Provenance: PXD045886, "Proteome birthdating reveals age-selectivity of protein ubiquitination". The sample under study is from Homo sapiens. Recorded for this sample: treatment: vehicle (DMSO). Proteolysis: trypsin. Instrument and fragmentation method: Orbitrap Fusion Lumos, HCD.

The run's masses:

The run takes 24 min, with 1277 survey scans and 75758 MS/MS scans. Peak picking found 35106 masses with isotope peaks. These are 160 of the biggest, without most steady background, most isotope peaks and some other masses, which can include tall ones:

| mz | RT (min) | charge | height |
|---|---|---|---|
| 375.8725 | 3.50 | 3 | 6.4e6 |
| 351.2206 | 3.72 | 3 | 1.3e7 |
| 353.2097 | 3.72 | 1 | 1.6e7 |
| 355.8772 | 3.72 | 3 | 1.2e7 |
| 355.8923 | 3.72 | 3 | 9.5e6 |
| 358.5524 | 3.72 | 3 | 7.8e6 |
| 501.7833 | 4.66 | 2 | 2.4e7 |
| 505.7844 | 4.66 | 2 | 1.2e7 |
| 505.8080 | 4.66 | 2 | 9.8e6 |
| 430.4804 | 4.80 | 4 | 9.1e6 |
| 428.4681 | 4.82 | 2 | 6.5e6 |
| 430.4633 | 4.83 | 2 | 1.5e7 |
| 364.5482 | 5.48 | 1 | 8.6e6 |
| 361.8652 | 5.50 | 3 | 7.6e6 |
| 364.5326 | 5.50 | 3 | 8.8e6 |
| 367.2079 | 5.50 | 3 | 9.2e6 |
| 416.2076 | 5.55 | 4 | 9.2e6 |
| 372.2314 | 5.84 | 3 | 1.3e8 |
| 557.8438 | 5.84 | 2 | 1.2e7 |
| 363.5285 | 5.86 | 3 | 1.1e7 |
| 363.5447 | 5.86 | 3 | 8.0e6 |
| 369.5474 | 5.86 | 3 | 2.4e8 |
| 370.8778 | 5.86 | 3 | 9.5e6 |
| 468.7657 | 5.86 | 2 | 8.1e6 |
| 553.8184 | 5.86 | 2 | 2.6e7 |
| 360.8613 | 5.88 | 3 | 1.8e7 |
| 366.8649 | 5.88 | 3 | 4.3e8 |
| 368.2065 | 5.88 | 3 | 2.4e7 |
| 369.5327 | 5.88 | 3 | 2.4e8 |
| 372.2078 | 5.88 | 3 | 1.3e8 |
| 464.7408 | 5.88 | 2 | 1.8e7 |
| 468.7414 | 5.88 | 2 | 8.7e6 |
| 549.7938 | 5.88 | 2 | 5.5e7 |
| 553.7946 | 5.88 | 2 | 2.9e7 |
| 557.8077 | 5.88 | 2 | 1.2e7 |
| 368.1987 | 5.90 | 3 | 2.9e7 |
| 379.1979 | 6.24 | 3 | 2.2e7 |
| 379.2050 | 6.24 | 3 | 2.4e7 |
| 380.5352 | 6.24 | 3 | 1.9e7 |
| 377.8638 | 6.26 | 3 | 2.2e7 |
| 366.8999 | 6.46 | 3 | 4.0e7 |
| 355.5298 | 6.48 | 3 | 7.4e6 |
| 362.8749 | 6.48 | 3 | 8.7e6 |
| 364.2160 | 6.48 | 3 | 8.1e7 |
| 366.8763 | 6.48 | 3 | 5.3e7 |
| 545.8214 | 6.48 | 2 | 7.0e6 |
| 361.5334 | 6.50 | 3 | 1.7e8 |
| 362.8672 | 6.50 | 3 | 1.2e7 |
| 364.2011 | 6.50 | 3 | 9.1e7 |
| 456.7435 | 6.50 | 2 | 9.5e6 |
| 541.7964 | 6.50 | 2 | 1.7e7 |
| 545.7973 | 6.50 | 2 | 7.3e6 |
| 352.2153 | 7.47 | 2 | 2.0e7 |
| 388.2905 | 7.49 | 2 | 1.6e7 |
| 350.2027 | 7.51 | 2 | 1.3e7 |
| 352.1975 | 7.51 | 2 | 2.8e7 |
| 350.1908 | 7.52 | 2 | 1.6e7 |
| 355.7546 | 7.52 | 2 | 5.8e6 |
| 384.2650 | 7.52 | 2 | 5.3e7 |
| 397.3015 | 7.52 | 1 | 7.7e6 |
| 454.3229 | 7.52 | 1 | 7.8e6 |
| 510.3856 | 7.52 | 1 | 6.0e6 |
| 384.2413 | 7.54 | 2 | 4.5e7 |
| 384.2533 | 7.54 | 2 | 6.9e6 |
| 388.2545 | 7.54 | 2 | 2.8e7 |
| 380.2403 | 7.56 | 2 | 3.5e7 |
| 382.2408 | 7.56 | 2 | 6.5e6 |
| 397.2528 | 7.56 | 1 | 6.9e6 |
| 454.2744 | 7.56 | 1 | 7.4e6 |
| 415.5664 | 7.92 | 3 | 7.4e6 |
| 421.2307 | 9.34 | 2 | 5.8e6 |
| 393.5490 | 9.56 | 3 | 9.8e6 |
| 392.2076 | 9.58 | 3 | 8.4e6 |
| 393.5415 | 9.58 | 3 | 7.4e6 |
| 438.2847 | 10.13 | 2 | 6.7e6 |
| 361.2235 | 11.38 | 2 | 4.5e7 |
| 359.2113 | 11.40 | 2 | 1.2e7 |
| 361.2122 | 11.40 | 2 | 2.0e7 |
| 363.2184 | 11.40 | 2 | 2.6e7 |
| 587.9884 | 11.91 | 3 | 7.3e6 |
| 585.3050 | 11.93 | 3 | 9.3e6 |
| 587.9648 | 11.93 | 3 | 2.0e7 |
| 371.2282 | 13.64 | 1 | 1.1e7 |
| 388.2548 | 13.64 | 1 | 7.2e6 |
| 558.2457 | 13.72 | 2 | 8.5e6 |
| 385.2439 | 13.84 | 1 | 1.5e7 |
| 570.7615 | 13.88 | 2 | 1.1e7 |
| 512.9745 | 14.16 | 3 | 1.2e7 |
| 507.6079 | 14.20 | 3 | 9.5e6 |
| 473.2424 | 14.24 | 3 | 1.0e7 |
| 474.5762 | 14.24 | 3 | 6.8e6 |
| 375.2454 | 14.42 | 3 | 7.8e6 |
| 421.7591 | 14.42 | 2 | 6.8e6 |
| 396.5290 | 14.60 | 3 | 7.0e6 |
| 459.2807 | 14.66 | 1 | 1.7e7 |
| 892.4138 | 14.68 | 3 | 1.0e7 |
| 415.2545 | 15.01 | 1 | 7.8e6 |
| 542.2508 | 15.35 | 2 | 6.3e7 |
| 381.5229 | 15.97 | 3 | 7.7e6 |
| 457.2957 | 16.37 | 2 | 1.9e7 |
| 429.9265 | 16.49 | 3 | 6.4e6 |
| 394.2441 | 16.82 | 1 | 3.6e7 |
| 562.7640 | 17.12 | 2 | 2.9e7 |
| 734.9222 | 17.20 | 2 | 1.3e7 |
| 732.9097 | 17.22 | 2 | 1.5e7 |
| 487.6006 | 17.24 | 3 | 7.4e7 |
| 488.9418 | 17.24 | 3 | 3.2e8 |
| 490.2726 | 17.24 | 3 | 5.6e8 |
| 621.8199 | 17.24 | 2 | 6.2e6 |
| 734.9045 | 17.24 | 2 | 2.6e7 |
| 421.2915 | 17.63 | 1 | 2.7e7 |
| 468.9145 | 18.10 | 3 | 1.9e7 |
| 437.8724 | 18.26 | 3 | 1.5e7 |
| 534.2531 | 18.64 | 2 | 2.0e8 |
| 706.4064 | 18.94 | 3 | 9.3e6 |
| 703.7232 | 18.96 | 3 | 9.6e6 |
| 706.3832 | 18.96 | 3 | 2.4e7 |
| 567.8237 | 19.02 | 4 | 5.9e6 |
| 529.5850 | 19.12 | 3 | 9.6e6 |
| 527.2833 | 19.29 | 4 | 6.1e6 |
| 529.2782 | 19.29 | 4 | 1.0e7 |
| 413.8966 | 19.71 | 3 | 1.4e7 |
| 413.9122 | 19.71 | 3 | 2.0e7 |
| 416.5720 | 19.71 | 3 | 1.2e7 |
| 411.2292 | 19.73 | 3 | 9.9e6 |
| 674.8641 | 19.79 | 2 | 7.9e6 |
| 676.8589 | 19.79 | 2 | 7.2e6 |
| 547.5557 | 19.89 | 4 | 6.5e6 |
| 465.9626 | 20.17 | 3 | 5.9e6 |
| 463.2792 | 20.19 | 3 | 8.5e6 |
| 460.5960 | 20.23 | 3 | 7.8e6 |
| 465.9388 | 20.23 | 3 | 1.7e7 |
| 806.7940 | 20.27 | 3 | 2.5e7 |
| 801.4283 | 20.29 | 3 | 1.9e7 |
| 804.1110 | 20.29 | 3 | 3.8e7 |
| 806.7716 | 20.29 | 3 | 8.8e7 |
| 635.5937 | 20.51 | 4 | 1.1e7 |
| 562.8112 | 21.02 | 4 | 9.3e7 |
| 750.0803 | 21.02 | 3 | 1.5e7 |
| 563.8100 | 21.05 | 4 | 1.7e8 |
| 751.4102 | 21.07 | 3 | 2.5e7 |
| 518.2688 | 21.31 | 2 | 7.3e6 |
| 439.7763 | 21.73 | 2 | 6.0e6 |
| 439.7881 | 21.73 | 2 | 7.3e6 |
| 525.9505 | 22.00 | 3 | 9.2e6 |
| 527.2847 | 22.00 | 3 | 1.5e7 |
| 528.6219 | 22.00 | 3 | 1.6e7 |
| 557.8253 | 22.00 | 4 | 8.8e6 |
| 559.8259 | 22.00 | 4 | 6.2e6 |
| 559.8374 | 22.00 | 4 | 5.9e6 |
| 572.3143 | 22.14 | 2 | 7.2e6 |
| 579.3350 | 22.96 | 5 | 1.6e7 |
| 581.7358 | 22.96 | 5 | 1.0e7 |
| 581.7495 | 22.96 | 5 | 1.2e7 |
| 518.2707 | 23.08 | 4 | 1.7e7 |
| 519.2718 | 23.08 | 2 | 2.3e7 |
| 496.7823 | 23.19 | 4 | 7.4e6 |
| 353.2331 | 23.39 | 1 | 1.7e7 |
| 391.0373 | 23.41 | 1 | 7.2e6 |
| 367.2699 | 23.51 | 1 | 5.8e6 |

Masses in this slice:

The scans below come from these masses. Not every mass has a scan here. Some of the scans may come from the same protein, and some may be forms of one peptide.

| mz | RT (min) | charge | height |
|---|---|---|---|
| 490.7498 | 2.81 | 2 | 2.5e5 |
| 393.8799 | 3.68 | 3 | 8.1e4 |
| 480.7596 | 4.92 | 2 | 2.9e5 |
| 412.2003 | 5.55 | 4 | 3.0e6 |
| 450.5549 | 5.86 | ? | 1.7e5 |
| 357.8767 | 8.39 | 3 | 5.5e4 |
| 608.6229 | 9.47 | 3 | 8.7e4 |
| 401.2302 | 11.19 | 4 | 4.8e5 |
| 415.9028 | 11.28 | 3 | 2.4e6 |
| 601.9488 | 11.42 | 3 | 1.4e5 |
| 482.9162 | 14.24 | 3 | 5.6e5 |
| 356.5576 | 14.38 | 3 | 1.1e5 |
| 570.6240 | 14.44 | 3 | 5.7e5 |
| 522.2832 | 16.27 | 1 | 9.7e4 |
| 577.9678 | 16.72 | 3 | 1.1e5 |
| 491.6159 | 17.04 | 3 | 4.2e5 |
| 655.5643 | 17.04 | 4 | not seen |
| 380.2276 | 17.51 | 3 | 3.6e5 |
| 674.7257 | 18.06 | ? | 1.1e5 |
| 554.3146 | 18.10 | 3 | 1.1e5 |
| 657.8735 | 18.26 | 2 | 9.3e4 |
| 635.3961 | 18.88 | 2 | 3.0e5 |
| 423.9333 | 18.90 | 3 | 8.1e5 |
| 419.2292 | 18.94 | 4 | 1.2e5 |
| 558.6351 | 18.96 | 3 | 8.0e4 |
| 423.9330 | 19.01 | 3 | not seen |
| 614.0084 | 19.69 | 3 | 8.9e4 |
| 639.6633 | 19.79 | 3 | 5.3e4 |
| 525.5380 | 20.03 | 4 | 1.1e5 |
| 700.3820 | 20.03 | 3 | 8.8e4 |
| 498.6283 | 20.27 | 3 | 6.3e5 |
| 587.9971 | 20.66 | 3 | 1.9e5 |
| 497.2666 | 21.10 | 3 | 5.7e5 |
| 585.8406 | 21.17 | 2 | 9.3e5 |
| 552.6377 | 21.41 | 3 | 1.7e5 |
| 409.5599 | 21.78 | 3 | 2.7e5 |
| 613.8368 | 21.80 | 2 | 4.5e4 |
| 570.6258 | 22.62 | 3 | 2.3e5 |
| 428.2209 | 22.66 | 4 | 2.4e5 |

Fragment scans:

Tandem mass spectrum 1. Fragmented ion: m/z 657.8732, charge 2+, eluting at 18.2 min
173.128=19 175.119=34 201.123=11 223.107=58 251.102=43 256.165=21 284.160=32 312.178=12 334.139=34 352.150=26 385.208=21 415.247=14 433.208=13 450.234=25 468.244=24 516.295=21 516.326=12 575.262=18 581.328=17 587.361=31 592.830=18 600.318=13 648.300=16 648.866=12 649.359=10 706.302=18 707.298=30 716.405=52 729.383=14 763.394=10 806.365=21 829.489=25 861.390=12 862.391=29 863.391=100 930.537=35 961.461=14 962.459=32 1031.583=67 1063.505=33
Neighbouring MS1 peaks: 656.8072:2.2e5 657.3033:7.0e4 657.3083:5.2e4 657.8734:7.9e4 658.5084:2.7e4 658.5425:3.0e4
Labelled peaks:
y(1) +R 175.119
y(3) +VK[+114.0429] 516.326
y(4) +A 587.361
y(5) +E 716.405
y(6) +I 829.489
y(6)²⁺ 415.247
y(7) +T 930.537
y(8) +T 1031.583
y(8)²⁺ 516.295
b(3) +[+42.0106]-AGI 284.160
b(4) +T 385.208
y(10)-NH3²⁺ 592.830
b(5)-H2O 468.244
b(6)-H2O 581.328
a(3) 256.165
precursor-H2O²⁺ 648.866
precursor-NH3²⁺ 649.359
Proposed sequence: [+42.0106]-AGITTIEAVK[+114.0429]R
Estimated confidence: 0.99
Source protein: a variant or close relative of Tropomyosin alpha-4 chain (TPM4, P67936)

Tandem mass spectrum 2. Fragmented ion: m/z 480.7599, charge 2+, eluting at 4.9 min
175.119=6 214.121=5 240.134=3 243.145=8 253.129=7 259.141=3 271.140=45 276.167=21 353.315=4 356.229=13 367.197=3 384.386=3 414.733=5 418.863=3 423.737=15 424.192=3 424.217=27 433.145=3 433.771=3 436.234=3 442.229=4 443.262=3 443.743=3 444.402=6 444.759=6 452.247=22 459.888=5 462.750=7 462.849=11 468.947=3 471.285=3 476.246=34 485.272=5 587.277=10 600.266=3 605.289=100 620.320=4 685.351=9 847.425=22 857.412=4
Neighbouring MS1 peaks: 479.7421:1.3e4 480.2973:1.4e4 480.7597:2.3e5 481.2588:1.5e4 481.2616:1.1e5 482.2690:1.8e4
Labelled peaks:
y(1) +R 175.119
y(2) +T 276.167
y(4) +AE 476.246
y(5) +E 605.289
y(6) +K[+114.0429] 847.425
y(6)²⁺ 424.217
b(2) +LK[+114.0429] 356.229
b(3) +E 485.272
b(5) +AE 685.351
y(2)-NH3 259.141
y(5)-H2O 587.277
Proposed sequence: LK[+114.0429]EAETR
Estimated confidence: 0.99
Source protein: Tropomyosin alpha-4 chain (TPM4, P67936) (or a close relative)

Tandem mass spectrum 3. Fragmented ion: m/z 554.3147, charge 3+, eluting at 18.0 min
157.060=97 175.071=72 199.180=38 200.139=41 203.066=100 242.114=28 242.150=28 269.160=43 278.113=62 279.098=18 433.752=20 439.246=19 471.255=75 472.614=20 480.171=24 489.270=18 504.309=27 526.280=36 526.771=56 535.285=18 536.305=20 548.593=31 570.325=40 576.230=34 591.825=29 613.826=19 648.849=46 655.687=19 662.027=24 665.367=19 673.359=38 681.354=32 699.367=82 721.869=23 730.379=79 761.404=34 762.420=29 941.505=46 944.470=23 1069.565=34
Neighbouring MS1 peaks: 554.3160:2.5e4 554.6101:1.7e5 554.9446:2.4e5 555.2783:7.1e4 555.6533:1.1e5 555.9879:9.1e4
Labelled peaks: none made
Proposed sequence: not identified

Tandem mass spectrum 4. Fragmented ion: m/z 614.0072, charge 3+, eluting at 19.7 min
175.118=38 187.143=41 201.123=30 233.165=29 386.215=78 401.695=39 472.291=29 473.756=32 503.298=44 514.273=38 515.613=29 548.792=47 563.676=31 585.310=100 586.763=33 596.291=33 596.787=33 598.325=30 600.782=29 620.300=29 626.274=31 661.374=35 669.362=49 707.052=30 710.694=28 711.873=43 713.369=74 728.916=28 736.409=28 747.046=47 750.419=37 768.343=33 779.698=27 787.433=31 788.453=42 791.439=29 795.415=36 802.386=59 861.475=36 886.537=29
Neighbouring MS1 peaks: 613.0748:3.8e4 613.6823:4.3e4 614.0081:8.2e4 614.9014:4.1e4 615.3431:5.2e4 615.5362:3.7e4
Labelled peaks:
y(1) +R 175.118
y(4) +GPG 386.215
y(5) +Q 514.273
y(6) +A 585.310
y(7) +Q 713.369
y(13)²⁺ 669.362
b(3) +FLK[+114.0429] 503.298
a(2) 233.165
Proposed sequence: FLK[+114.0429]PVISDIQAQGPGR
Estimated confidence: 0.90
Source protein: Protocadherin beta-10 (PCDHB10, Q9UN67)

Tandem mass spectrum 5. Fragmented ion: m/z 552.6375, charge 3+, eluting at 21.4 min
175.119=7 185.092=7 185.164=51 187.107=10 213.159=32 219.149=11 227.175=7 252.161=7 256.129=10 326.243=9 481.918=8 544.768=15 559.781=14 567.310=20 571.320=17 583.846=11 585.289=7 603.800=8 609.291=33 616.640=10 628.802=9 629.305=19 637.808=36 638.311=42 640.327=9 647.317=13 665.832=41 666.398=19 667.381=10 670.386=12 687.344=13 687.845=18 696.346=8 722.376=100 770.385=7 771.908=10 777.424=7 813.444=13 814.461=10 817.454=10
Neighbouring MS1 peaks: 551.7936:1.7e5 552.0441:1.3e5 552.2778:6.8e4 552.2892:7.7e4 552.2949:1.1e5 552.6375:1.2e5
Labelled peaks:
y(1) +R 175.119
y(9)²⁺ 544.768
y(10)²⁺ +E 609.291
y(11)²⁺ +L 665.832
y(12)²⁺ +I 722.376
y(12)³⁺ 481.918
y(13)²⁺ +V 771.908
b(2) +LV 213.159
b(3) +I 326.243
a(2) 185.164
internal-IL 227.175
Proposed sequence: LVILEGELERAEER
Estimated confidence: 0.90
Source protein: Tropomyosin alpha-4 chain (TPM4, P67936)

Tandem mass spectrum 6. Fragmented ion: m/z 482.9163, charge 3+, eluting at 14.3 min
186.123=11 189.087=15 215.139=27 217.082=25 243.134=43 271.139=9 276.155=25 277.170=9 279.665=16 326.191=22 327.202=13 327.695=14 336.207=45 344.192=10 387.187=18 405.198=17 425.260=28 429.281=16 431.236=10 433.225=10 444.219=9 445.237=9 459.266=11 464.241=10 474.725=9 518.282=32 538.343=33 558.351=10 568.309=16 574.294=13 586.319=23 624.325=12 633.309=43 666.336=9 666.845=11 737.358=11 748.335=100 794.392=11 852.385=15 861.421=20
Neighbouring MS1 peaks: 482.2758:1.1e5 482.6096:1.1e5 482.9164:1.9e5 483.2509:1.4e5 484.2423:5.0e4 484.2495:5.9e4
Labelled peaks:
y(2) +EK 276.155
y(3) +E 405.198
y(4) +L 518.282
y(5) +D 633.309
y(6) +D 748.335
y(7) +I 861.421
b(2) +LE 243.134
b(4) +K[+114.0429]T 586.319
y(3)-H2O 387.187
b(4)-H2O 568.309
a(2) 215.139
internal-K[+114.0429]T 344.192
Proposed sequence: LEK[+114.0429]TIDDLEEK
Estimated confidence: 0.99
Source protein: Tropomyosin alpha-4 chain (TPM4, P67936)

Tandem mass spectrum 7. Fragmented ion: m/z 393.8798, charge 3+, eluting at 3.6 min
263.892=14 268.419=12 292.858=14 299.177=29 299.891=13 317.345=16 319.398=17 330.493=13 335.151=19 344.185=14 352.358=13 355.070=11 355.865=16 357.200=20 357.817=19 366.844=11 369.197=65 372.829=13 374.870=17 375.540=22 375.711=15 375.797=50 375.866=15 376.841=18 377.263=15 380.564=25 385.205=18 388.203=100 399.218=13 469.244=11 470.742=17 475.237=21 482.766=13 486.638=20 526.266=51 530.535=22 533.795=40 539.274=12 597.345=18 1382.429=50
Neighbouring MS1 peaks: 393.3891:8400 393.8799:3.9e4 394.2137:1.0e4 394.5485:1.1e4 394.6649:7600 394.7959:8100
Labelled peaks:
y(4) 597.345
y(4)²⁺ 299.177
y(8)²⁺ 526.266
precursor-NH3³⁺ 388.203
Proposed sequence: KTESHHKAK[+114.0429]
Estimated confidence: 0.70
Runners-up: KTESHHK[+114.0429]AK - 0.20
These differ only in where the modification sits.
Source protein: Histone H2A type 1-B/E (H2AC4, P04908) (or a close relative)

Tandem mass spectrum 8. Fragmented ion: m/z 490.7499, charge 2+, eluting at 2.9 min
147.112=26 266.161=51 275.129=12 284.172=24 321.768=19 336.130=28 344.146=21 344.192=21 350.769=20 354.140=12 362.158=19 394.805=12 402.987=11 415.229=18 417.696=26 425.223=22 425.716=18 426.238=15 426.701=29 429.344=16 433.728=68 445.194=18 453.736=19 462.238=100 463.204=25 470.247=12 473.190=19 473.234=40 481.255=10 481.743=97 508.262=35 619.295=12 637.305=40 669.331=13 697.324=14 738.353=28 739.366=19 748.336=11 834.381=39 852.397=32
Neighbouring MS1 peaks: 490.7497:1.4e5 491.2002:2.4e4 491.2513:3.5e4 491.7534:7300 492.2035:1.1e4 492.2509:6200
Labelled peaks:
y(1) +K 147.112
y(2) +H 284.172
y(4) +SH 508.262
y(5) +E 637.305
y(6) +T 738.353
b(2) +K[+114.0429]T 344.192
b(3) +E 473.234
b(5) +SH 697.324
b(6) +H 834.381
b(6)²⁺ 417.696
y(2)-H2O 266.161
y(5)-H2O 619.295
a(5) 669.331
precursor-H2O²⁺ 481.743
internal-ESH-H2O 336.130
internal-SHH-H2O 344.146
internal-ESH 354.140
internal-SHH 362.158
Proposed sequence: K[+114.0429]TESHHK
Estimated confidence: 0.99
Source protein: Histone H2A type 1-B/E (H2AC4, P04908) (or a close relative)

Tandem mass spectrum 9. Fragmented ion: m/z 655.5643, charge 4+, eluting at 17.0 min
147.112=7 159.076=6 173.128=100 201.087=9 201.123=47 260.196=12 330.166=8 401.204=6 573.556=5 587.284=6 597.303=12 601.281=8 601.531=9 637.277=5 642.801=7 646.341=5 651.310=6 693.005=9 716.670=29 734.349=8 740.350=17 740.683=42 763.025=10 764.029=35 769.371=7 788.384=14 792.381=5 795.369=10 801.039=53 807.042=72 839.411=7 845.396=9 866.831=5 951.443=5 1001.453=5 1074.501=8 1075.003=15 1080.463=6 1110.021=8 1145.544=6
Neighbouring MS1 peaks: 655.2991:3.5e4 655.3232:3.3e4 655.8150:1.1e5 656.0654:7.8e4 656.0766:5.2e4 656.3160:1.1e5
Labelled peaks:
y(1) +K 147.112
y(2) +I 260.196
y(13)²⁺ 845.396
y(16)²⁺ +SEK[+114.0429] 1074.501
y(16)³⁺ 716.670
y(17)²⁺ +A 1110.021
y(17)³⁺ 740.350
y(18)²⁺ +A 1145.544
y(18)³⁺ 764.029
y(19)³⁺ +E 807.042
b(2) +SL 201.123
b(3) +E 330.166
b(4) +A 401.204
y(6)-H2O 792.381
a(2) 173.128
precursor-NH3⁴⁺ 651.310
internal-AS 159.076
internal-EA 201.087
y(17)³⁺+i 740.683
y(16)²⁺+i 1075.003
Proposed sequence: SLEAASEK[+114.0429]YSEKEDKYEEEIK
Estimated confidence: 0.75
Runners-up: SLEAASEKYSEKEDK[+114.0429]YEEEIK - 0.10; SLEAASEKYSEK[+114.0429]EDKYEEEIK - 0.05
These differ only in where the modification sits.
Source protein: Tropomyosin alpha-4 chain (TPM4, P67936)

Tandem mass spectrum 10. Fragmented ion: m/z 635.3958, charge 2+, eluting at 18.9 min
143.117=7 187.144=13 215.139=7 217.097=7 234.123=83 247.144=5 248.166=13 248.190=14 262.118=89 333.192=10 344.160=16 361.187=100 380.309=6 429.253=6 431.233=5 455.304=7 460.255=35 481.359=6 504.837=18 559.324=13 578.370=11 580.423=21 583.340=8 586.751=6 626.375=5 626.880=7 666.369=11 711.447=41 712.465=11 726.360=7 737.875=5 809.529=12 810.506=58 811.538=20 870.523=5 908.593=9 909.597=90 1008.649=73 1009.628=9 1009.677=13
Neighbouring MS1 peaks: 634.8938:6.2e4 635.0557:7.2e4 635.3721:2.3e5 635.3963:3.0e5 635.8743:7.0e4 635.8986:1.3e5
Labelled peaks:
y(2) +PK[+4.0251] 248.190
y(3) +K[+4.0251] 380.309
y(4) +T 481.359
y(5) +V 580.423
y(8) +VVM 909.597
y(8)²⁺ 455.304
y(9)²⁺ +V 504.837
y(10)²⁺ +F 578.370
b(2) +NF 262.118
b(3) +V 361.187
b(4) +V 460.255
b(5) +V 559.324
b(3)-NH3 344.160
a(2) 234.123
a(3) 333.192
precursor-NH3²⁺ 626.880
internal-FV 247.144
internal-VVVM 429.253
internal-VMVT 431.233
Proposed sequence: NFVVVMVTK[+4.0251]PK[+4.0251]
Estimated confidence: 0.99
Source protein: UV excision repair protein RAD23 homolog B (RAD23B, P54727)

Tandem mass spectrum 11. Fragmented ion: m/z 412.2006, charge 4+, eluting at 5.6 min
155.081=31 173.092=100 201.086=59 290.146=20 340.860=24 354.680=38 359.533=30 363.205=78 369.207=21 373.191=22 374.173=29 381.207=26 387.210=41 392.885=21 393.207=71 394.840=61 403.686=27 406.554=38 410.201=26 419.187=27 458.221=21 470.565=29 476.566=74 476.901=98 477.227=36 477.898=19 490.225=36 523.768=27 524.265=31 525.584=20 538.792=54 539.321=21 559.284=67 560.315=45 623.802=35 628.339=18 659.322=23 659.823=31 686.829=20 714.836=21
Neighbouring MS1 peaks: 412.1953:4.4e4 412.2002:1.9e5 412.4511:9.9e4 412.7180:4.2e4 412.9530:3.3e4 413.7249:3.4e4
Labelled peaks:
y(2) +DR 290.146
y(3) +E 419.187
y(4) +A 490.225
y(8)²⁺ 523.768
y(9)²⁺ +A 559.284
y(9)³⁺ 373.191
y(10)²⁺ +E 623.802
y(11)²⁺ +A 659.322
y(13)³⁺ +EQ 525.584
b(2) +AE 201.086
y(12)-NH3²⁺ 714.836
a(2) 173.092
y(8)²⁺+i 524.265
y(11)²⁺+i 659.823
Proposed sequence: AEQAEADKK[+114.0429]AAEDR
Estimated confidence: 0.55
Runners-up: AEQAEADK[+114.0429]KAAEDR - 0.40
These differ only in where the modification sits.
Source protein: Tropomyosin alpha-1 chain (TPM1, P09493)

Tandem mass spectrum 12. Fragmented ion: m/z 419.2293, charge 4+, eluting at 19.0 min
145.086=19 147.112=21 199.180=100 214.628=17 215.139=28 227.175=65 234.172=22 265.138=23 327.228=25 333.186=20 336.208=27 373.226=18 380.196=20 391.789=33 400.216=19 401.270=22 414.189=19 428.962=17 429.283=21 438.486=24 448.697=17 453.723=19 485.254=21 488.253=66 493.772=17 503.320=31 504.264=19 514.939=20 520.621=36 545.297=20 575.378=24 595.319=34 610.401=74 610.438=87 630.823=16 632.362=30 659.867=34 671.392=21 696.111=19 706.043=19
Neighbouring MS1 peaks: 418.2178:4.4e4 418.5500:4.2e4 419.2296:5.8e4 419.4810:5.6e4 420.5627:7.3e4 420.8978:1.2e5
Labelled peaks:
y(1) +K 147.112
y(4) +DKL 503.320
y(5) +E 632.362
y(6)²⁺ +L 373.226
y(8)²⁺ +DD 488.253
y(10)²⁺ +TI 595.319
a(2) 215.139
Proposed sequence: LEK[+114.0429]TIDDLEDKLK
Estimated confidence: 0.99
Source protein: a variant or close relative of Tropomyosin alpha-4 chain (TPM4, P67936)

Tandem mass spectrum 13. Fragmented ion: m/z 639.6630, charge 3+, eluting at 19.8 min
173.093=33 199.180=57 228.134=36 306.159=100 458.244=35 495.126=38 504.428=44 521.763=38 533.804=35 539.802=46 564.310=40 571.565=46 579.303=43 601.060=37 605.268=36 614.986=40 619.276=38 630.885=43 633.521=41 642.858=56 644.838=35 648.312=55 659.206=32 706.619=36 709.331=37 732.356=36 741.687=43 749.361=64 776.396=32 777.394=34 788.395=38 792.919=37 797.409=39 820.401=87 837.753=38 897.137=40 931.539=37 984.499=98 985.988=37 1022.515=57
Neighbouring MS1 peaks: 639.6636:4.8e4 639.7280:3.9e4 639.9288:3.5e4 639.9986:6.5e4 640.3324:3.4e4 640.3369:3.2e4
Labelled peaks:
y(2) +MR 306.159
y(5) +QVD 648.312
y(6) +T 749.361
y(7) +A 820.401
b(7) 984.499
y(8)-H2O²⁺ 458.244
y(10)-H2O²⁺ 579.303
b(13)-H2O²⁺ 797.409
Proposed sequence: K[+114.0429]LQEEELLATQVDMR
Estimated confidence: 0.90
Source protein: Coiled-coil domain-containing protein 50 (CCDC50, Q8IVM0)

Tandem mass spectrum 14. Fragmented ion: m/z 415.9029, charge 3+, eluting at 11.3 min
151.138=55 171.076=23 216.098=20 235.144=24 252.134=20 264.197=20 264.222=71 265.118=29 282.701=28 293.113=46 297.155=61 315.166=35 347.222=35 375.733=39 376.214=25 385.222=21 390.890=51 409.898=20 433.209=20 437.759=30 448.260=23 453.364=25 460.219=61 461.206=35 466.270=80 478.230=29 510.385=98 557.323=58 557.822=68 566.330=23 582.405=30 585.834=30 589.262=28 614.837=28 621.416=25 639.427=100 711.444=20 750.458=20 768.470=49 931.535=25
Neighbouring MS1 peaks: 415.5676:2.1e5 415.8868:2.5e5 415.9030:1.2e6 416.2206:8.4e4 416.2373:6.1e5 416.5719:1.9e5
Labelled peaks:
y(1) +K[+4.0251] 151.138
y(5) 639.427
y(6) +E 768.470
b(2) +TN 216.098
b(4) +YV 478.230
y(5)-H2O 621.416
y(6)-H2O 750.458
y(6)-H2O²⁺ 375.733
b(4)-H2O 460.219
b(4)-NH3 461.206
b(5)-H2O 589.262
precursor-H2O³⁺ 409.898
Proposed sequence: TNYVENLK[+4.0251]EK[+4.0251]
Estimated confidence: 0.35
Runners-up: TNVYENLK[+4.0251]EK[+4.0251] - 0.25
These differ by one swap of neighbours.
Source protein: Outer dynein arm-docking complex subunit 4 (ODAD4, Q96NG3), if the peptide is right

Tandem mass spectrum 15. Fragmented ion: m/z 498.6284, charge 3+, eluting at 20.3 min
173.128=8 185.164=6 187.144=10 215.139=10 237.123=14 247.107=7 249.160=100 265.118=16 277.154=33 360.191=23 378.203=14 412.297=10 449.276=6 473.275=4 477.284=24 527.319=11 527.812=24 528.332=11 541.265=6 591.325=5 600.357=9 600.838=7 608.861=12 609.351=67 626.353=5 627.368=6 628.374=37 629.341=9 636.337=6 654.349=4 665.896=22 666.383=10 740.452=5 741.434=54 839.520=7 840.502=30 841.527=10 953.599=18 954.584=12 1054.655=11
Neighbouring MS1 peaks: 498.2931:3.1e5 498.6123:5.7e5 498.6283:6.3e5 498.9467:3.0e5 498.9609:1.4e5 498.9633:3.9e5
Labelled peaks:
y(3) +K[+4.0251]EK[+4.0251] 412.297
y(4) +D 527.319
y(5) +T 628.374
y(8) +LVI 953.599
y(9) +T 1054.655
y(11)²⁺ +LY 665.896
b(2) +YL 277.154
b(4) +YT 541.265
b(5) +L 654.349
y(10)-H2O²⁺ 600.357
b(5)-H2O 636.337
a(2) 249.160
a(5) 626.353
internal-LYT-H2O 360.191
internal-LYT 378.203
Proposed sequence: YLYTLVITDK[+4.0251]EK[+4.0251]
Estimated confidence: 0.99
Source protein: Large ribosomal subunit protein eL38 (RPL38, P63173)

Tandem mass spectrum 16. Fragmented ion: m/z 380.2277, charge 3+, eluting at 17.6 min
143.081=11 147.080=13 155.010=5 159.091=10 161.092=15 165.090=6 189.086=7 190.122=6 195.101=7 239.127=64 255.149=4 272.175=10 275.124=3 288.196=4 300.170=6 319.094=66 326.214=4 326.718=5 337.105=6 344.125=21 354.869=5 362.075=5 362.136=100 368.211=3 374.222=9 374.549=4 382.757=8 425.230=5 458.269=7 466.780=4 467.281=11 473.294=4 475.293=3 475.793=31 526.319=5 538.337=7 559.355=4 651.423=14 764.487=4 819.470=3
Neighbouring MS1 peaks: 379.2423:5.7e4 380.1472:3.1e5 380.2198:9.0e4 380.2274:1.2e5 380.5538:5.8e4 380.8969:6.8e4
Labelled peaks:
y(2) +HK[+4.0251] 288.196
y(4) +LH 538.337
y(5) +I 651.423
y(5)²⁺ 326.214
y(6)²⁺ +L 382.757
y(7)²⁺ +W 475.793
y(8)²⁺ +T 526.319
b(2) +ST 189.086
y(7)-NH3²⁺ 467.281
a(2) 161.092
precursor-H2O³⁺ 374.222
precursor-NH3³⁺ 374.549
immonium W 159.091
Proposed sequence: STWLILHHK[+4.0251]
Estimated confidence: 0.99
Source protein: Cytochrome b5 (CYB5A, P00167)

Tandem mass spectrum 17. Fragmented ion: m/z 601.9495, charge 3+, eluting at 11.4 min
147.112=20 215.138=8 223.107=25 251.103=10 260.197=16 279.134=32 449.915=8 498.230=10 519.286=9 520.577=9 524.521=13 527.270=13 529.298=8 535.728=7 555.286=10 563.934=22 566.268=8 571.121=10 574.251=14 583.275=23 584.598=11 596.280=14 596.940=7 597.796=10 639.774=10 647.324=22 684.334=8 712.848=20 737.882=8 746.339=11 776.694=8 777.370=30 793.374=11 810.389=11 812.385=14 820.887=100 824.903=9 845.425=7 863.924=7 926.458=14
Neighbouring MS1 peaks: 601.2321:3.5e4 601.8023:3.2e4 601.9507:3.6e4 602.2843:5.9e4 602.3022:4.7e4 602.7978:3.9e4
Labelled peaks:
y(1) +K 147.112
y(2) +I 260.197
y(5) +EEE 647.324
y(6) +Y 810.389
y(10)²⁺ 712.848
y(11)²⁺ +E 777.370
y(12)²⁺ +S 820.887
b(2) +YS 251.103
a(2) 223.107
Proposed sequence: YSEK[+114.0429]EDKYEEEIK
Estimated confidence: 0.50
Runners-up: YSEKEDK[+114.0429]YEEEIK - 0.45
These differ only in where the modification sits.
Source protein: Tropomyosin alpha-4 chain (TPM4, P67936)

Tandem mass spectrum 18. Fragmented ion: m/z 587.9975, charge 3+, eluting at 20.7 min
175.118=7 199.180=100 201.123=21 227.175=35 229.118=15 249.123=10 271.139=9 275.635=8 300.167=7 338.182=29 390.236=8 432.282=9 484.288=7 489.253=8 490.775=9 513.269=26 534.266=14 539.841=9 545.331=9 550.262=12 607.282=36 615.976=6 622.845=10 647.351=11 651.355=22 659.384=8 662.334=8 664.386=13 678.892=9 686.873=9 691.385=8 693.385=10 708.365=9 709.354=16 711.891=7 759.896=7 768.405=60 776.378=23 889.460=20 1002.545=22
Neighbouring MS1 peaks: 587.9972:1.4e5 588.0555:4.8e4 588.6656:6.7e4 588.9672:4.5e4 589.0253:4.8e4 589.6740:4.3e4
Labelled peaks:
y(4) 432.282
y(6) +DD 662.334
y(7) +N 776.378
y(8) +L 889.460
y(9) +I 1002.545
y(10)²⁺ +K[+114.0429] 622.845
y(11)²⁺ +G 651.355
y(12)²⁺ +A 686.873
y(13)²⁺ +Y 768.405
b(2) +LI 227.175
b(3) +Y 390.236
y(13)-NH3²⁺ 759.896
a(2) 199.180
internal-GK[+114.0429] 300.167
internal-AGK[+114.0429]I 484.288
internal-YAGK[+114.0429] 534.266
Proposed sequence: LIYAGK[+114.0429]ILNDDTALK
Estimated confidence: 0.99
Source protein: UV excision repair protein RAD23 homolog B (RAD23B, P54727)

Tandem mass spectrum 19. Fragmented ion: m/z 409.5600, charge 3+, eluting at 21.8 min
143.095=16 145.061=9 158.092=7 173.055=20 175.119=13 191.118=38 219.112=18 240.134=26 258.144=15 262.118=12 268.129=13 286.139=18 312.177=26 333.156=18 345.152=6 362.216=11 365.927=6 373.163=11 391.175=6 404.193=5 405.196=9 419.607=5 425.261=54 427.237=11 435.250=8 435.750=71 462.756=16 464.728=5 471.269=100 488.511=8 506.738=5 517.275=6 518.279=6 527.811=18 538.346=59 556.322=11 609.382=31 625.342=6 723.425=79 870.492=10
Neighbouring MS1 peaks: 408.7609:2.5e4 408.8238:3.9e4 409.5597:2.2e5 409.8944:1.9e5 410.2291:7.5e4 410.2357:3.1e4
Labelled peaks:
y(1) +R 175.119
y(2) +H 312.177
y(3) +I 425.261
y(4) +L 538.346
y(5) +A 609.382
y(6) +N 723.425
y(6)²⁺ 362.216
y(7) +F 870.492
y(7)²⁺ 435.750
y(8)²⁺ +A 471.269
y(9)²⁺ +L 527.811
y(10)²⁺ +G 556.322
b(2) +DG 173.055
b(3) +L 286.139
y(1)-NH3 158.092
y(7)-NH3²⁺ 427.237
y(8)-NH3²⁺ 462.756
b(3)-H2O 268.129
a(2) 145.061
a(3) 258.144
internal-AF-CO 191.118
internal-AF 219.112
internal-FN 262.118
internal-AFN 333.156
internal-AFNA 404.193
Proposed sequence: DGLAFNALIHR
Estimated confidence: 0.99
Source protein: Alpha-actinin-4 (ACTN4, O43707) (or a close relative)

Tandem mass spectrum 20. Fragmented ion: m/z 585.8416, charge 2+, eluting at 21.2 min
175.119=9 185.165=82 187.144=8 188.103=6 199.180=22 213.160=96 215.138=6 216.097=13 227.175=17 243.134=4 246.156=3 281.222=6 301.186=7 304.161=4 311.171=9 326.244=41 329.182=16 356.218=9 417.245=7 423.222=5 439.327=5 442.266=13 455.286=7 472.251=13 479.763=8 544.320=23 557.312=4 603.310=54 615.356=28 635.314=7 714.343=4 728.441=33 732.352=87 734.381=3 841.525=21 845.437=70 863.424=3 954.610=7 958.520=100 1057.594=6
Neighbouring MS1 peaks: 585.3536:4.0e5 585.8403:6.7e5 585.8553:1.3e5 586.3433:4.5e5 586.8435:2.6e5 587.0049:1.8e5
Relative to scan 5, the neutral mass is about 485.22 Da lighter. Shared peaks include scan 5's b(2), b(3) and y(1). Shifted by that mass, divided by the ion's charge: scan 5's y(11)²⁺ to 423.222 (y(7)²⁺ here), y(12)²⁺ to 479.763 (y(8)²⁺ here).
Labelled peaks:
y(1) +R 175.119
y(2) +E 304.161
y(3) +L 417.245
y(5) +GE 603.310
y(6) +E 732.352
y(7) +L 845.437
y(7)²⁺ 423.222
y(8) +I 958.520
y(8)²⁺ 479.763
y(9) +V 1057.594
b(2) +LV 213.160
b(3) +I 326.244
b(4) +L 439.327
y(6)-H2O 714.343
a(2) 185.165
internal-IL-CO 199.180
internal-LE-CO 215.138
internal-IL 227.175
internal-LE 243.134
internal-ILE 356.218
internal-VILE 455.286
Proposed sequence: LVILEGELER
Estimated confidence: 0.99
Source protein: Tropomyosin alpha-4 chain (TPM4, P67936) (or a close relative)

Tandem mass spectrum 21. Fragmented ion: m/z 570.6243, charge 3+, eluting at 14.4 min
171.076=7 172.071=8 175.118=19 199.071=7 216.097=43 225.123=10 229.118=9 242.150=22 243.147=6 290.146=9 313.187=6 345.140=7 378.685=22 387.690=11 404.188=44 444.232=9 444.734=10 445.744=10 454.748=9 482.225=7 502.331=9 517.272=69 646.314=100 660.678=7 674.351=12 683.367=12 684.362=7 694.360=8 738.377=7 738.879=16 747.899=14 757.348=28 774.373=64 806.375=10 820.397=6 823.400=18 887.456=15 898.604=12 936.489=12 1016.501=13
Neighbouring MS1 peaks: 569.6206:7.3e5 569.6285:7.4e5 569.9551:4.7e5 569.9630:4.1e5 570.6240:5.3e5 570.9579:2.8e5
Labelled peaks: none made
Proposed sequence: no reliable match

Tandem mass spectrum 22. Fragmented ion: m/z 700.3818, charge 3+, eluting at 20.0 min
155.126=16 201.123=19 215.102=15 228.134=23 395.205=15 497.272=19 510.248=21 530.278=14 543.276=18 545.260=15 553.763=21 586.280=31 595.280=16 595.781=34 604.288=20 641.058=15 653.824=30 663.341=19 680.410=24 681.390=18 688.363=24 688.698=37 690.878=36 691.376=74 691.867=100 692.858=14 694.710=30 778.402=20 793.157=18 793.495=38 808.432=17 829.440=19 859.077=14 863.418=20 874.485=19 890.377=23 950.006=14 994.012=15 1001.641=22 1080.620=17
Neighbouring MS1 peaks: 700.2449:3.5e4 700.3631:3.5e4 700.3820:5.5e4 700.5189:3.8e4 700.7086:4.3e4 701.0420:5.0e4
Labelled peaks:
y(6) 680.410
y(7) +L 793.495
y(18)²⁺ 950.006
b(2) +LS 201.123
b(8)²⁺ 395.205
b(10)²⁺ +ET 510.248
b(11)²⁺ +S 553.763
b(12)²⁺ +T 604.288
b(13)²⁺ +V 653.824
b(12)-H2O²⁺ 595.280
precursor-NH3³⁺ 694.710
Proposed sequence: LSGGHSLHETSTVLVETVTK[+4.0251]
Estimated confidence: 0.90
Source protein: Filamin-C (FLNC, Q14315)

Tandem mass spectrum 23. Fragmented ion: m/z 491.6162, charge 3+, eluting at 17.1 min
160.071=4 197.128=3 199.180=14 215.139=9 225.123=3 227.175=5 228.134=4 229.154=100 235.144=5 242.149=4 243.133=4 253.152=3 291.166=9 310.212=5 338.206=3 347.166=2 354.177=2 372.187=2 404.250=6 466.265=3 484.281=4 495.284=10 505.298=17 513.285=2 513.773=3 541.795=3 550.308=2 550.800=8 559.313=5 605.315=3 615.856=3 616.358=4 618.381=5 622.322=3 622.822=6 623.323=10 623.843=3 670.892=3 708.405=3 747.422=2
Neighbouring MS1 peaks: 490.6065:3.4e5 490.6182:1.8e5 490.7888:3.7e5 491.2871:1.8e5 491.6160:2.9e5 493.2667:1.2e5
Labelled peaks:
y(3) +GSK 291.166
y(4) +I 404.250
y(5) +T 505.298
y(5)²⁺ 253.152
y(6) +L 618.381
y(7) +E 747.422
y(8)²⁺ +K[+114.0429] 495.284
y(9)²⁺ +Q 559.313
y(10)²⁺ +I 615.856
b(2) +EL 243.133
y(9)-H2O²⁺ 550.308
y(9)-NH3²⁺ 550.800
b(2)-H2O 225.123
b(3)-H2O 338.206
b(4)-H2O 466.265
b(5)-H2O 708.405
a(2) 215.139
Proposed sequence: ELIQK[+114.0429]ELTIGSK
Estimated confidence: 0.99
Source protein: Protein S100-A6 (S100A6, P06703)

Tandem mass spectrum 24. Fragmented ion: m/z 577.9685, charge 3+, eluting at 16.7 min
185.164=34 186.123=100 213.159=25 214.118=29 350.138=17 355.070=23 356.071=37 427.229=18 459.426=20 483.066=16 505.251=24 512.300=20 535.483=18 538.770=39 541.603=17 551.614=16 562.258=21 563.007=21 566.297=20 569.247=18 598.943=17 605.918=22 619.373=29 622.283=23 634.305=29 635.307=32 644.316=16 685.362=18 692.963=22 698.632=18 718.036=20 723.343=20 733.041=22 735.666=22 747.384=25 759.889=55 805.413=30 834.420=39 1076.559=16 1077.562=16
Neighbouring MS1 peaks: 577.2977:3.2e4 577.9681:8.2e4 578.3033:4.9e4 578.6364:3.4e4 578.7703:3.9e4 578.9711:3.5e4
Labelled peaks:
y(6) 634.305
y(7) +L 747.384
y(8) +S 834.420
y(9) +K[+114.0429] 1076.559
y(13)²⁺ 759.889
b(2) +NV 214.118
b(12)²⁺ 685.362
a(2) 186.123
y(9)+i 1077.562
Proposed sequence: NVTNNLK[+114.0429]SLEAASEK
Estimated confidence: 0.90
Source protein: Tropomyosin alpha-4 chain (TPM4, P67936)

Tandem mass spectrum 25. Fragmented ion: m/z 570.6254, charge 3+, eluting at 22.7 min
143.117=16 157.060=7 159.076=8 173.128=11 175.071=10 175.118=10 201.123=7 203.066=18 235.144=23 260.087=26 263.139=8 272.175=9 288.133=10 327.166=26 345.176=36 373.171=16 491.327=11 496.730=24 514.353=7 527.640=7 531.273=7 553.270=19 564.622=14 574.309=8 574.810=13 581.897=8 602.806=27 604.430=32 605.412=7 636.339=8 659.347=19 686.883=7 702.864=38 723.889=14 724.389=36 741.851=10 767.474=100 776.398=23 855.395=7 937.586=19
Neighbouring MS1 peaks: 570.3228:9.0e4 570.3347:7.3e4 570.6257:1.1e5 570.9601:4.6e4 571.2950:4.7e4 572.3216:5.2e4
Labelled peaks:
y(1) +R 175.118
y(7) 855.395
y(8)²⁺ +H 496.730
y(9)²⁺ +I 553.270
y(10)²⁺ +V 602.806
y(11)²⁺ +L 659.347
y(12)²⁺ +S 702.864
y(13)²⁺ +F 776.398
b(2) +GT 159.076
b(3)-H2O 288.133
precursor-H2O³⁺ 564.622
Proposed sequence: GTFSLVIHAVHEEDR
Estimated confidence: 0.99
Source protein: Myosin light chain kinase, smooth muscle (MYLK, Q15746)

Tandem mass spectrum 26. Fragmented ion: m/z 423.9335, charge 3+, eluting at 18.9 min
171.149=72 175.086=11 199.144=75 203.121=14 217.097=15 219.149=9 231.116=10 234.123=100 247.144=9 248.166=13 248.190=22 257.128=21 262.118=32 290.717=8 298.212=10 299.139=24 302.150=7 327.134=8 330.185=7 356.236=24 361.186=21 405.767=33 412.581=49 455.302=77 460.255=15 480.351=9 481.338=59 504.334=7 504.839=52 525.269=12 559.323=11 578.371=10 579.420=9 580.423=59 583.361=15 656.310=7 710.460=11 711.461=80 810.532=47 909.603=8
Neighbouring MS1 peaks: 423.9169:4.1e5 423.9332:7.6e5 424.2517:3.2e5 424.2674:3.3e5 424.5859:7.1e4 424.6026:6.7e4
Same neutral mass as scan 10, in a different charge state and at about the same time. Recurring here: that scan's b(4), b(5), y(2), y(5), y(8), y(8)²⁺, y(9)²⁺ and y(10)²⁺.
Labelled peaks:
y(2) +PK[+4.0251] 248.190
y(5) +VTK[+4.0251] 580.423
y(5)²⁺ 290.717
y(6) +M 711.461
y(6)²⁺ 356.236
y(7) +V 810.532
y(7)²⁺ 405.767
y(8) +V 909.603
y(8)²⁺ 455.302
y(9)²⁺ +V 504.839
y(10)²⁺ +F 578.371
b(2) +NF 262.118
b(3) +V 361.186
b(4) +V 460.255
b(5) +V 559.323
a(2) 234.123
internal-VV-CO 171.149
internal-VV 199.144
internal-VM-CO 203.121
internal-FV-CO 219.149
internal-VM 231.116
internal-FV 247.144
internal-VVV 298.212
internal-VVM 330.185
Proposed sequence: NFVVVMVTK[+4.0251]PK[+4.0251]
Estimated confidence: 0.99
Source protein: UV excision repair protein RAD23 homolog B (RAD23B, P54727)

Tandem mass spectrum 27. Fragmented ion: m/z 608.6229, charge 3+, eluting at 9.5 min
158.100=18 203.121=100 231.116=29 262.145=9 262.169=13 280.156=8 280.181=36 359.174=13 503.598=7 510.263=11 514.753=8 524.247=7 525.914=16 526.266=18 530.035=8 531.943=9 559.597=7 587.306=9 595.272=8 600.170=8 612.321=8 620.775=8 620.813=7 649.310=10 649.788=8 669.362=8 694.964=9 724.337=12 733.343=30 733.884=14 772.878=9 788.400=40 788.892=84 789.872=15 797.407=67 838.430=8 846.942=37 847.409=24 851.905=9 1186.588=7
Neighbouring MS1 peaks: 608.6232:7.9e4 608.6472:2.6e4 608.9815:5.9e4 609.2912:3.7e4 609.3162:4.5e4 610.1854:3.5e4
Labelled peaks:
y(2) +EK[+4.0251] 280.181
y(10) 838.430
y(21)²⁺ 733.343
b(2) +K[+4.0251]E 262.169
b(7) 587.306
y(21)-H2O²⁺ 724.337
Proposed sequence: K[+4.0251]EPGGGGGGGGGGGGGGGGVSSEK[+4.0251]
Estimated confidence: 0.25
Source protein: Zinc finger protein 503 (ZNF503, Q96F45), if the peptide is right

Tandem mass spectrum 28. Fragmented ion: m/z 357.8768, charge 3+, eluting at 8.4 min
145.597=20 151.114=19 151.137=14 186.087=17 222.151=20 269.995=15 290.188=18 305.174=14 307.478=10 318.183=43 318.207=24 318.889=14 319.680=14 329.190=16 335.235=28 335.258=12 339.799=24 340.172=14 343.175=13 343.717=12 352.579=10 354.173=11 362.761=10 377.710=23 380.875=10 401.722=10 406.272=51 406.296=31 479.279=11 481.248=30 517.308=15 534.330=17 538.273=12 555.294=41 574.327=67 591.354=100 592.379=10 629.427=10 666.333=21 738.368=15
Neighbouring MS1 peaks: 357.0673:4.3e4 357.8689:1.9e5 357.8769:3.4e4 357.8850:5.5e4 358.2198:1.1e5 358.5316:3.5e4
Labelled peaks: none made
Proposed sequence: no peptide assigned

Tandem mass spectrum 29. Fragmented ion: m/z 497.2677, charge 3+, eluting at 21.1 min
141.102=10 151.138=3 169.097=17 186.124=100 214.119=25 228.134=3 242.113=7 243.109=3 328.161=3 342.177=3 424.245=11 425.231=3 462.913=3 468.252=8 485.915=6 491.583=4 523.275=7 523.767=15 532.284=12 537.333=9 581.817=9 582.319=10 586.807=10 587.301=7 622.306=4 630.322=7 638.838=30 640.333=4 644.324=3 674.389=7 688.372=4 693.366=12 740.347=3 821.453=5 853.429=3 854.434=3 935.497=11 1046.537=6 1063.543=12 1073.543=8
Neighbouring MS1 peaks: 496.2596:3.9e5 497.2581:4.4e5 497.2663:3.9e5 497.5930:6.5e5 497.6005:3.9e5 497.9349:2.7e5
Labelled peaks:
y(1) +K[+4.0251] 151.138
y(3) +SW 424.245
y(4) +I 537.333
y(5) +H 674.389
y(6) +F 821.453
y(7) +N 935.497
y(7)²⁺ 468.252
y(8) +Q 1063.543
y(8)²⁺ 532.284
y(9)²⁺ +V 581.817
y(10)²⁺ +N 638.838
y(11)²⁺ +V 688.372
b(2) +NV 214.119
b(3) +N 328.161
y(8)-NH3 1046.537
y(8)-H2O²⁺ 523.275
y(8)-NH3²⁺ 523.767
y(10)-NH3²⁺ 630.322
a(2) 186.124
precursor-NH3³⁺ 491.583
internal-VQ 228.134
internal-QN 243.109
internal-NVQ 342.177
y(9)²⁺+i 582.319
Proposed sequence: NVNVQNFHISWK[+4.0251]
Estimated confidence: 0.99
Source protein: Alpha-actinin-4 (ACTN4, O43707)

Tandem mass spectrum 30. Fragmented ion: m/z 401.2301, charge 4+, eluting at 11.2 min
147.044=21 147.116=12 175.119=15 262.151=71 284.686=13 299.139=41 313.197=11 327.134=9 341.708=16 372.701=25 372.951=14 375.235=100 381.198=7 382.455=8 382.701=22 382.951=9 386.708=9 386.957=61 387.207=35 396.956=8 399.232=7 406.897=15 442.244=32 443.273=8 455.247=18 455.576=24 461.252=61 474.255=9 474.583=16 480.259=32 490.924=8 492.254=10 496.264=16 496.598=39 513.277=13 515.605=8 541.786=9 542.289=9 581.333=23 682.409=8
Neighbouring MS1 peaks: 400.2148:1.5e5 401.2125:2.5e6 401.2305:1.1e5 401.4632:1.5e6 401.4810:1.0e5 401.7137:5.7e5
Labelled peaks: none made
Proposed sequence: unknown

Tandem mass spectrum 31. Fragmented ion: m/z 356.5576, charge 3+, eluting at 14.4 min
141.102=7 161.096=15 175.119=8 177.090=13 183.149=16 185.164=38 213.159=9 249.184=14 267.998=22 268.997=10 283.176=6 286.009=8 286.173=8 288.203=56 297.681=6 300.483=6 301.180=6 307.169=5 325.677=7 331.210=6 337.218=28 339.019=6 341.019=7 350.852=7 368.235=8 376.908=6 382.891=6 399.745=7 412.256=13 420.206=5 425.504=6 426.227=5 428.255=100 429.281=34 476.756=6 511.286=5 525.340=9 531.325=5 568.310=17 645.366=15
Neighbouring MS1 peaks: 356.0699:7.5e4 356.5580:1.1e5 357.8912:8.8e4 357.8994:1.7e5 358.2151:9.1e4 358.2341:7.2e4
Labelled peaks:
y(1) +R 175.119
y(2) +I 288.203
y(4) +K[+114.0429]D 645.366
y(6)²⁺ +PI 428.255
b(2) +IV 213.159
a(2) 185.164
internal-PIK[+114.0429]D 568.310
Proposed sequence: IVPIK[+114.0429]DIR
Estimated confidence: 0.95
Source protein: Insulin-degrading enzyme (IDE, P14735)

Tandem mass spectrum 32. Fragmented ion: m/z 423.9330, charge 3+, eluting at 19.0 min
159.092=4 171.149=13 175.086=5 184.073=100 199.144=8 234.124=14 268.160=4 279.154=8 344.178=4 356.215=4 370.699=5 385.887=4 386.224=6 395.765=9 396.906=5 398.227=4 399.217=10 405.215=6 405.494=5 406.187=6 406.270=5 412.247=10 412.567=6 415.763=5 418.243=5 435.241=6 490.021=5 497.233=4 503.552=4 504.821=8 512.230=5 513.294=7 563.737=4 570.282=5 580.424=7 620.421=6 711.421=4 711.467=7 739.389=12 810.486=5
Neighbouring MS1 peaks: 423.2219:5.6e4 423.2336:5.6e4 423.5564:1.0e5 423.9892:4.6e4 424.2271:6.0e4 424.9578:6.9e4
Labelled peaks:
y(5) 580.424
y(6) +M 711.467
a(2) 234.124
Proposed sequence: NFVVVMVTK[+4.0251]PK[+4.0251]
Estimated confidence: 0.25
Source protein: UV excision repair protein RAD23 homolog B (RAD23B, P54727), if the peptide is right

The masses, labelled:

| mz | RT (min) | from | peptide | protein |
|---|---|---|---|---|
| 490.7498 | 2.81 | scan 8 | K[+114.0429]TESHHK | H2AC4 (or a close relative) |
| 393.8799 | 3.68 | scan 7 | KTESHHKAK[+114.0429] (site uncertain) | H2AC4 (or a close relative) |
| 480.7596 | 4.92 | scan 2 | LK[+114.0429]EAETR | TPM4 (or a close relative) |
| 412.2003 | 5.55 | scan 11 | AEQAEADKK[+114.0429]AAEDR (site uncertain) | TPM1 |
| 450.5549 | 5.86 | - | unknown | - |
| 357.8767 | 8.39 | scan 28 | unknown | - |
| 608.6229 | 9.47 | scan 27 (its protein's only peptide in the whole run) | K[+4.0251]EPGGGGGGGGGGGGGGGGVSSEK[+4.0251] (only a guess) | ZNF503, if the peptide is right (rests on one peptide) |
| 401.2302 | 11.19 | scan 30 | unknown | - |
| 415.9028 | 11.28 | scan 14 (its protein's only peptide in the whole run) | TNYVENLK[+4.0251]EK[+4.0251] (only a guess) | ODAD4, if the peptide is right (rests on one peptide) |
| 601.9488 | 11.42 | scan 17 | YSEK[+114.0429]EDKYEEEIK (site uncertain) | TPM4 |
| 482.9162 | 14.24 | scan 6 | LEK[+114.0429]TIDDLEEK | TPM4 |
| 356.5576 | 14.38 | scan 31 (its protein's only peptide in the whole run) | IVPIK[+114.0429]DIR | IDE (rests on one peptide) |
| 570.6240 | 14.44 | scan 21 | unknown | - |
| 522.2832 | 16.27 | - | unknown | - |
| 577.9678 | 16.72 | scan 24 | NVTNNLK[+114.0429]SLEAASEK | TPM4 |
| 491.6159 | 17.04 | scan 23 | ELIQK[+114.0429]ELTIGSK | S100A6 |
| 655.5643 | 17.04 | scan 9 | SLEAASEK[+114.0429]YSEKEDKYEEEIK (site uncertain) | TPM4 |
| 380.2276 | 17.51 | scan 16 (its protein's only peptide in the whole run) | STWLILHHK[+4.0251] | CYB5A (rests on one peptide) |
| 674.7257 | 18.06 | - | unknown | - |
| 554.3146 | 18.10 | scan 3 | unknown | - |
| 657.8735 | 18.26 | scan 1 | [+42.0106]-AGITTIEAVK[+114.0429]R | a variant or close relative of TPM4 |
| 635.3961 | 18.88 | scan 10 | NFVVVMVTK[+4.0251]PK[+4.0251] | RAD23B |
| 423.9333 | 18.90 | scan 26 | NFVVVMVTK[+4.0251]PK[+4.0251] | RAD23B |
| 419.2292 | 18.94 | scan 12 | LEK[+114.0429]TIDDLEDKLK | a variant or close relative of TPM4 |
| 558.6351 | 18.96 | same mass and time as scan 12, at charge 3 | LEK[+114.0429]TIDDLEDKLK | a variant or close relative of TPM4 |
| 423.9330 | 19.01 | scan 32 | NFVVVMVTK[+4.0251]PK[+4.0251] (only a guess) | RAD23B, if the peptide is right |
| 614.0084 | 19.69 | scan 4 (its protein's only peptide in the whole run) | FLK[+114.0429]PVISDIQAQGPGR | PCDHB10 (rests on one peptide) |
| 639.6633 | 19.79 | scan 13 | K[+114.0429]LQEEELLATQVDMR | CCDC50 |
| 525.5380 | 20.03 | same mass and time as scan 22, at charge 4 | LSGGHSLHETSTVLVETVTK[+4.0251] | FLNC |
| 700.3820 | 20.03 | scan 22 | LSGGHSLHETSTVLVETVTK[+4.0251] | FLNC |
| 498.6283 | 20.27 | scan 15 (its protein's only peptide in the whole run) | YLYTLVITDK[+4.0251]EK[+4.0251] | RPL38 (rests on one peptide) |
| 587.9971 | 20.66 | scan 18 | LIYAGK[+114.0429]ILNDDTALK | RAD23B |
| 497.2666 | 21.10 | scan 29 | NVNVQNFHISWK[+4.0251] | ACTN4 |
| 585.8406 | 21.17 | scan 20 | LVILEGELER | TPM4 (or a close relative) |
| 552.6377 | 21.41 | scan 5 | LVILEGELERAEER | TPM4 |
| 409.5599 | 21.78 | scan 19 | DGLAFNALIHR | ACTN4 (or a close relative) |
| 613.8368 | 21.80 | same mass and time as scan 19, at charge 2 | DGLAFNALIHR | ACTN4 (or a close relative) |
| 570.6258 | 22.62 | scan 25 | GTFSLVIHAVHEEDR | MYLK |
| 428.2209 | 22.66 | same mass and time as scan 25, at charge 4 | GTFSLVIHAVHEEDR | MYLK |

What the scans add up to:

- Scans 1, 2, 5, 6, 9, 12, 17, 20 and 24: 9 peptides of Tropomyosin alpha-4 chain (TPM4, P67936) or of its close relatives.
- Scans 7 and 8: 2 peptides of Histone H2A type 1-B/E (H2AC4, P04908). These scans cover residues 120-128 of its 130 residues. Each could also come from a close relative.
- Scans 10, 18 and 26: 2 peptides of UV excision repair protein RAD23 homolog B (RAD23B, P54727). These scans cover residues 46-60 and 68-78 of its 409 residues. Scan 32 may belong here too.
- Scans 19 and 29: 2 peptides of Alpha-actinin-4 (ACTN4, O43707). These scans cover residues 182-204 of its 911 residues. 1 of the peptides could also come from a close relative.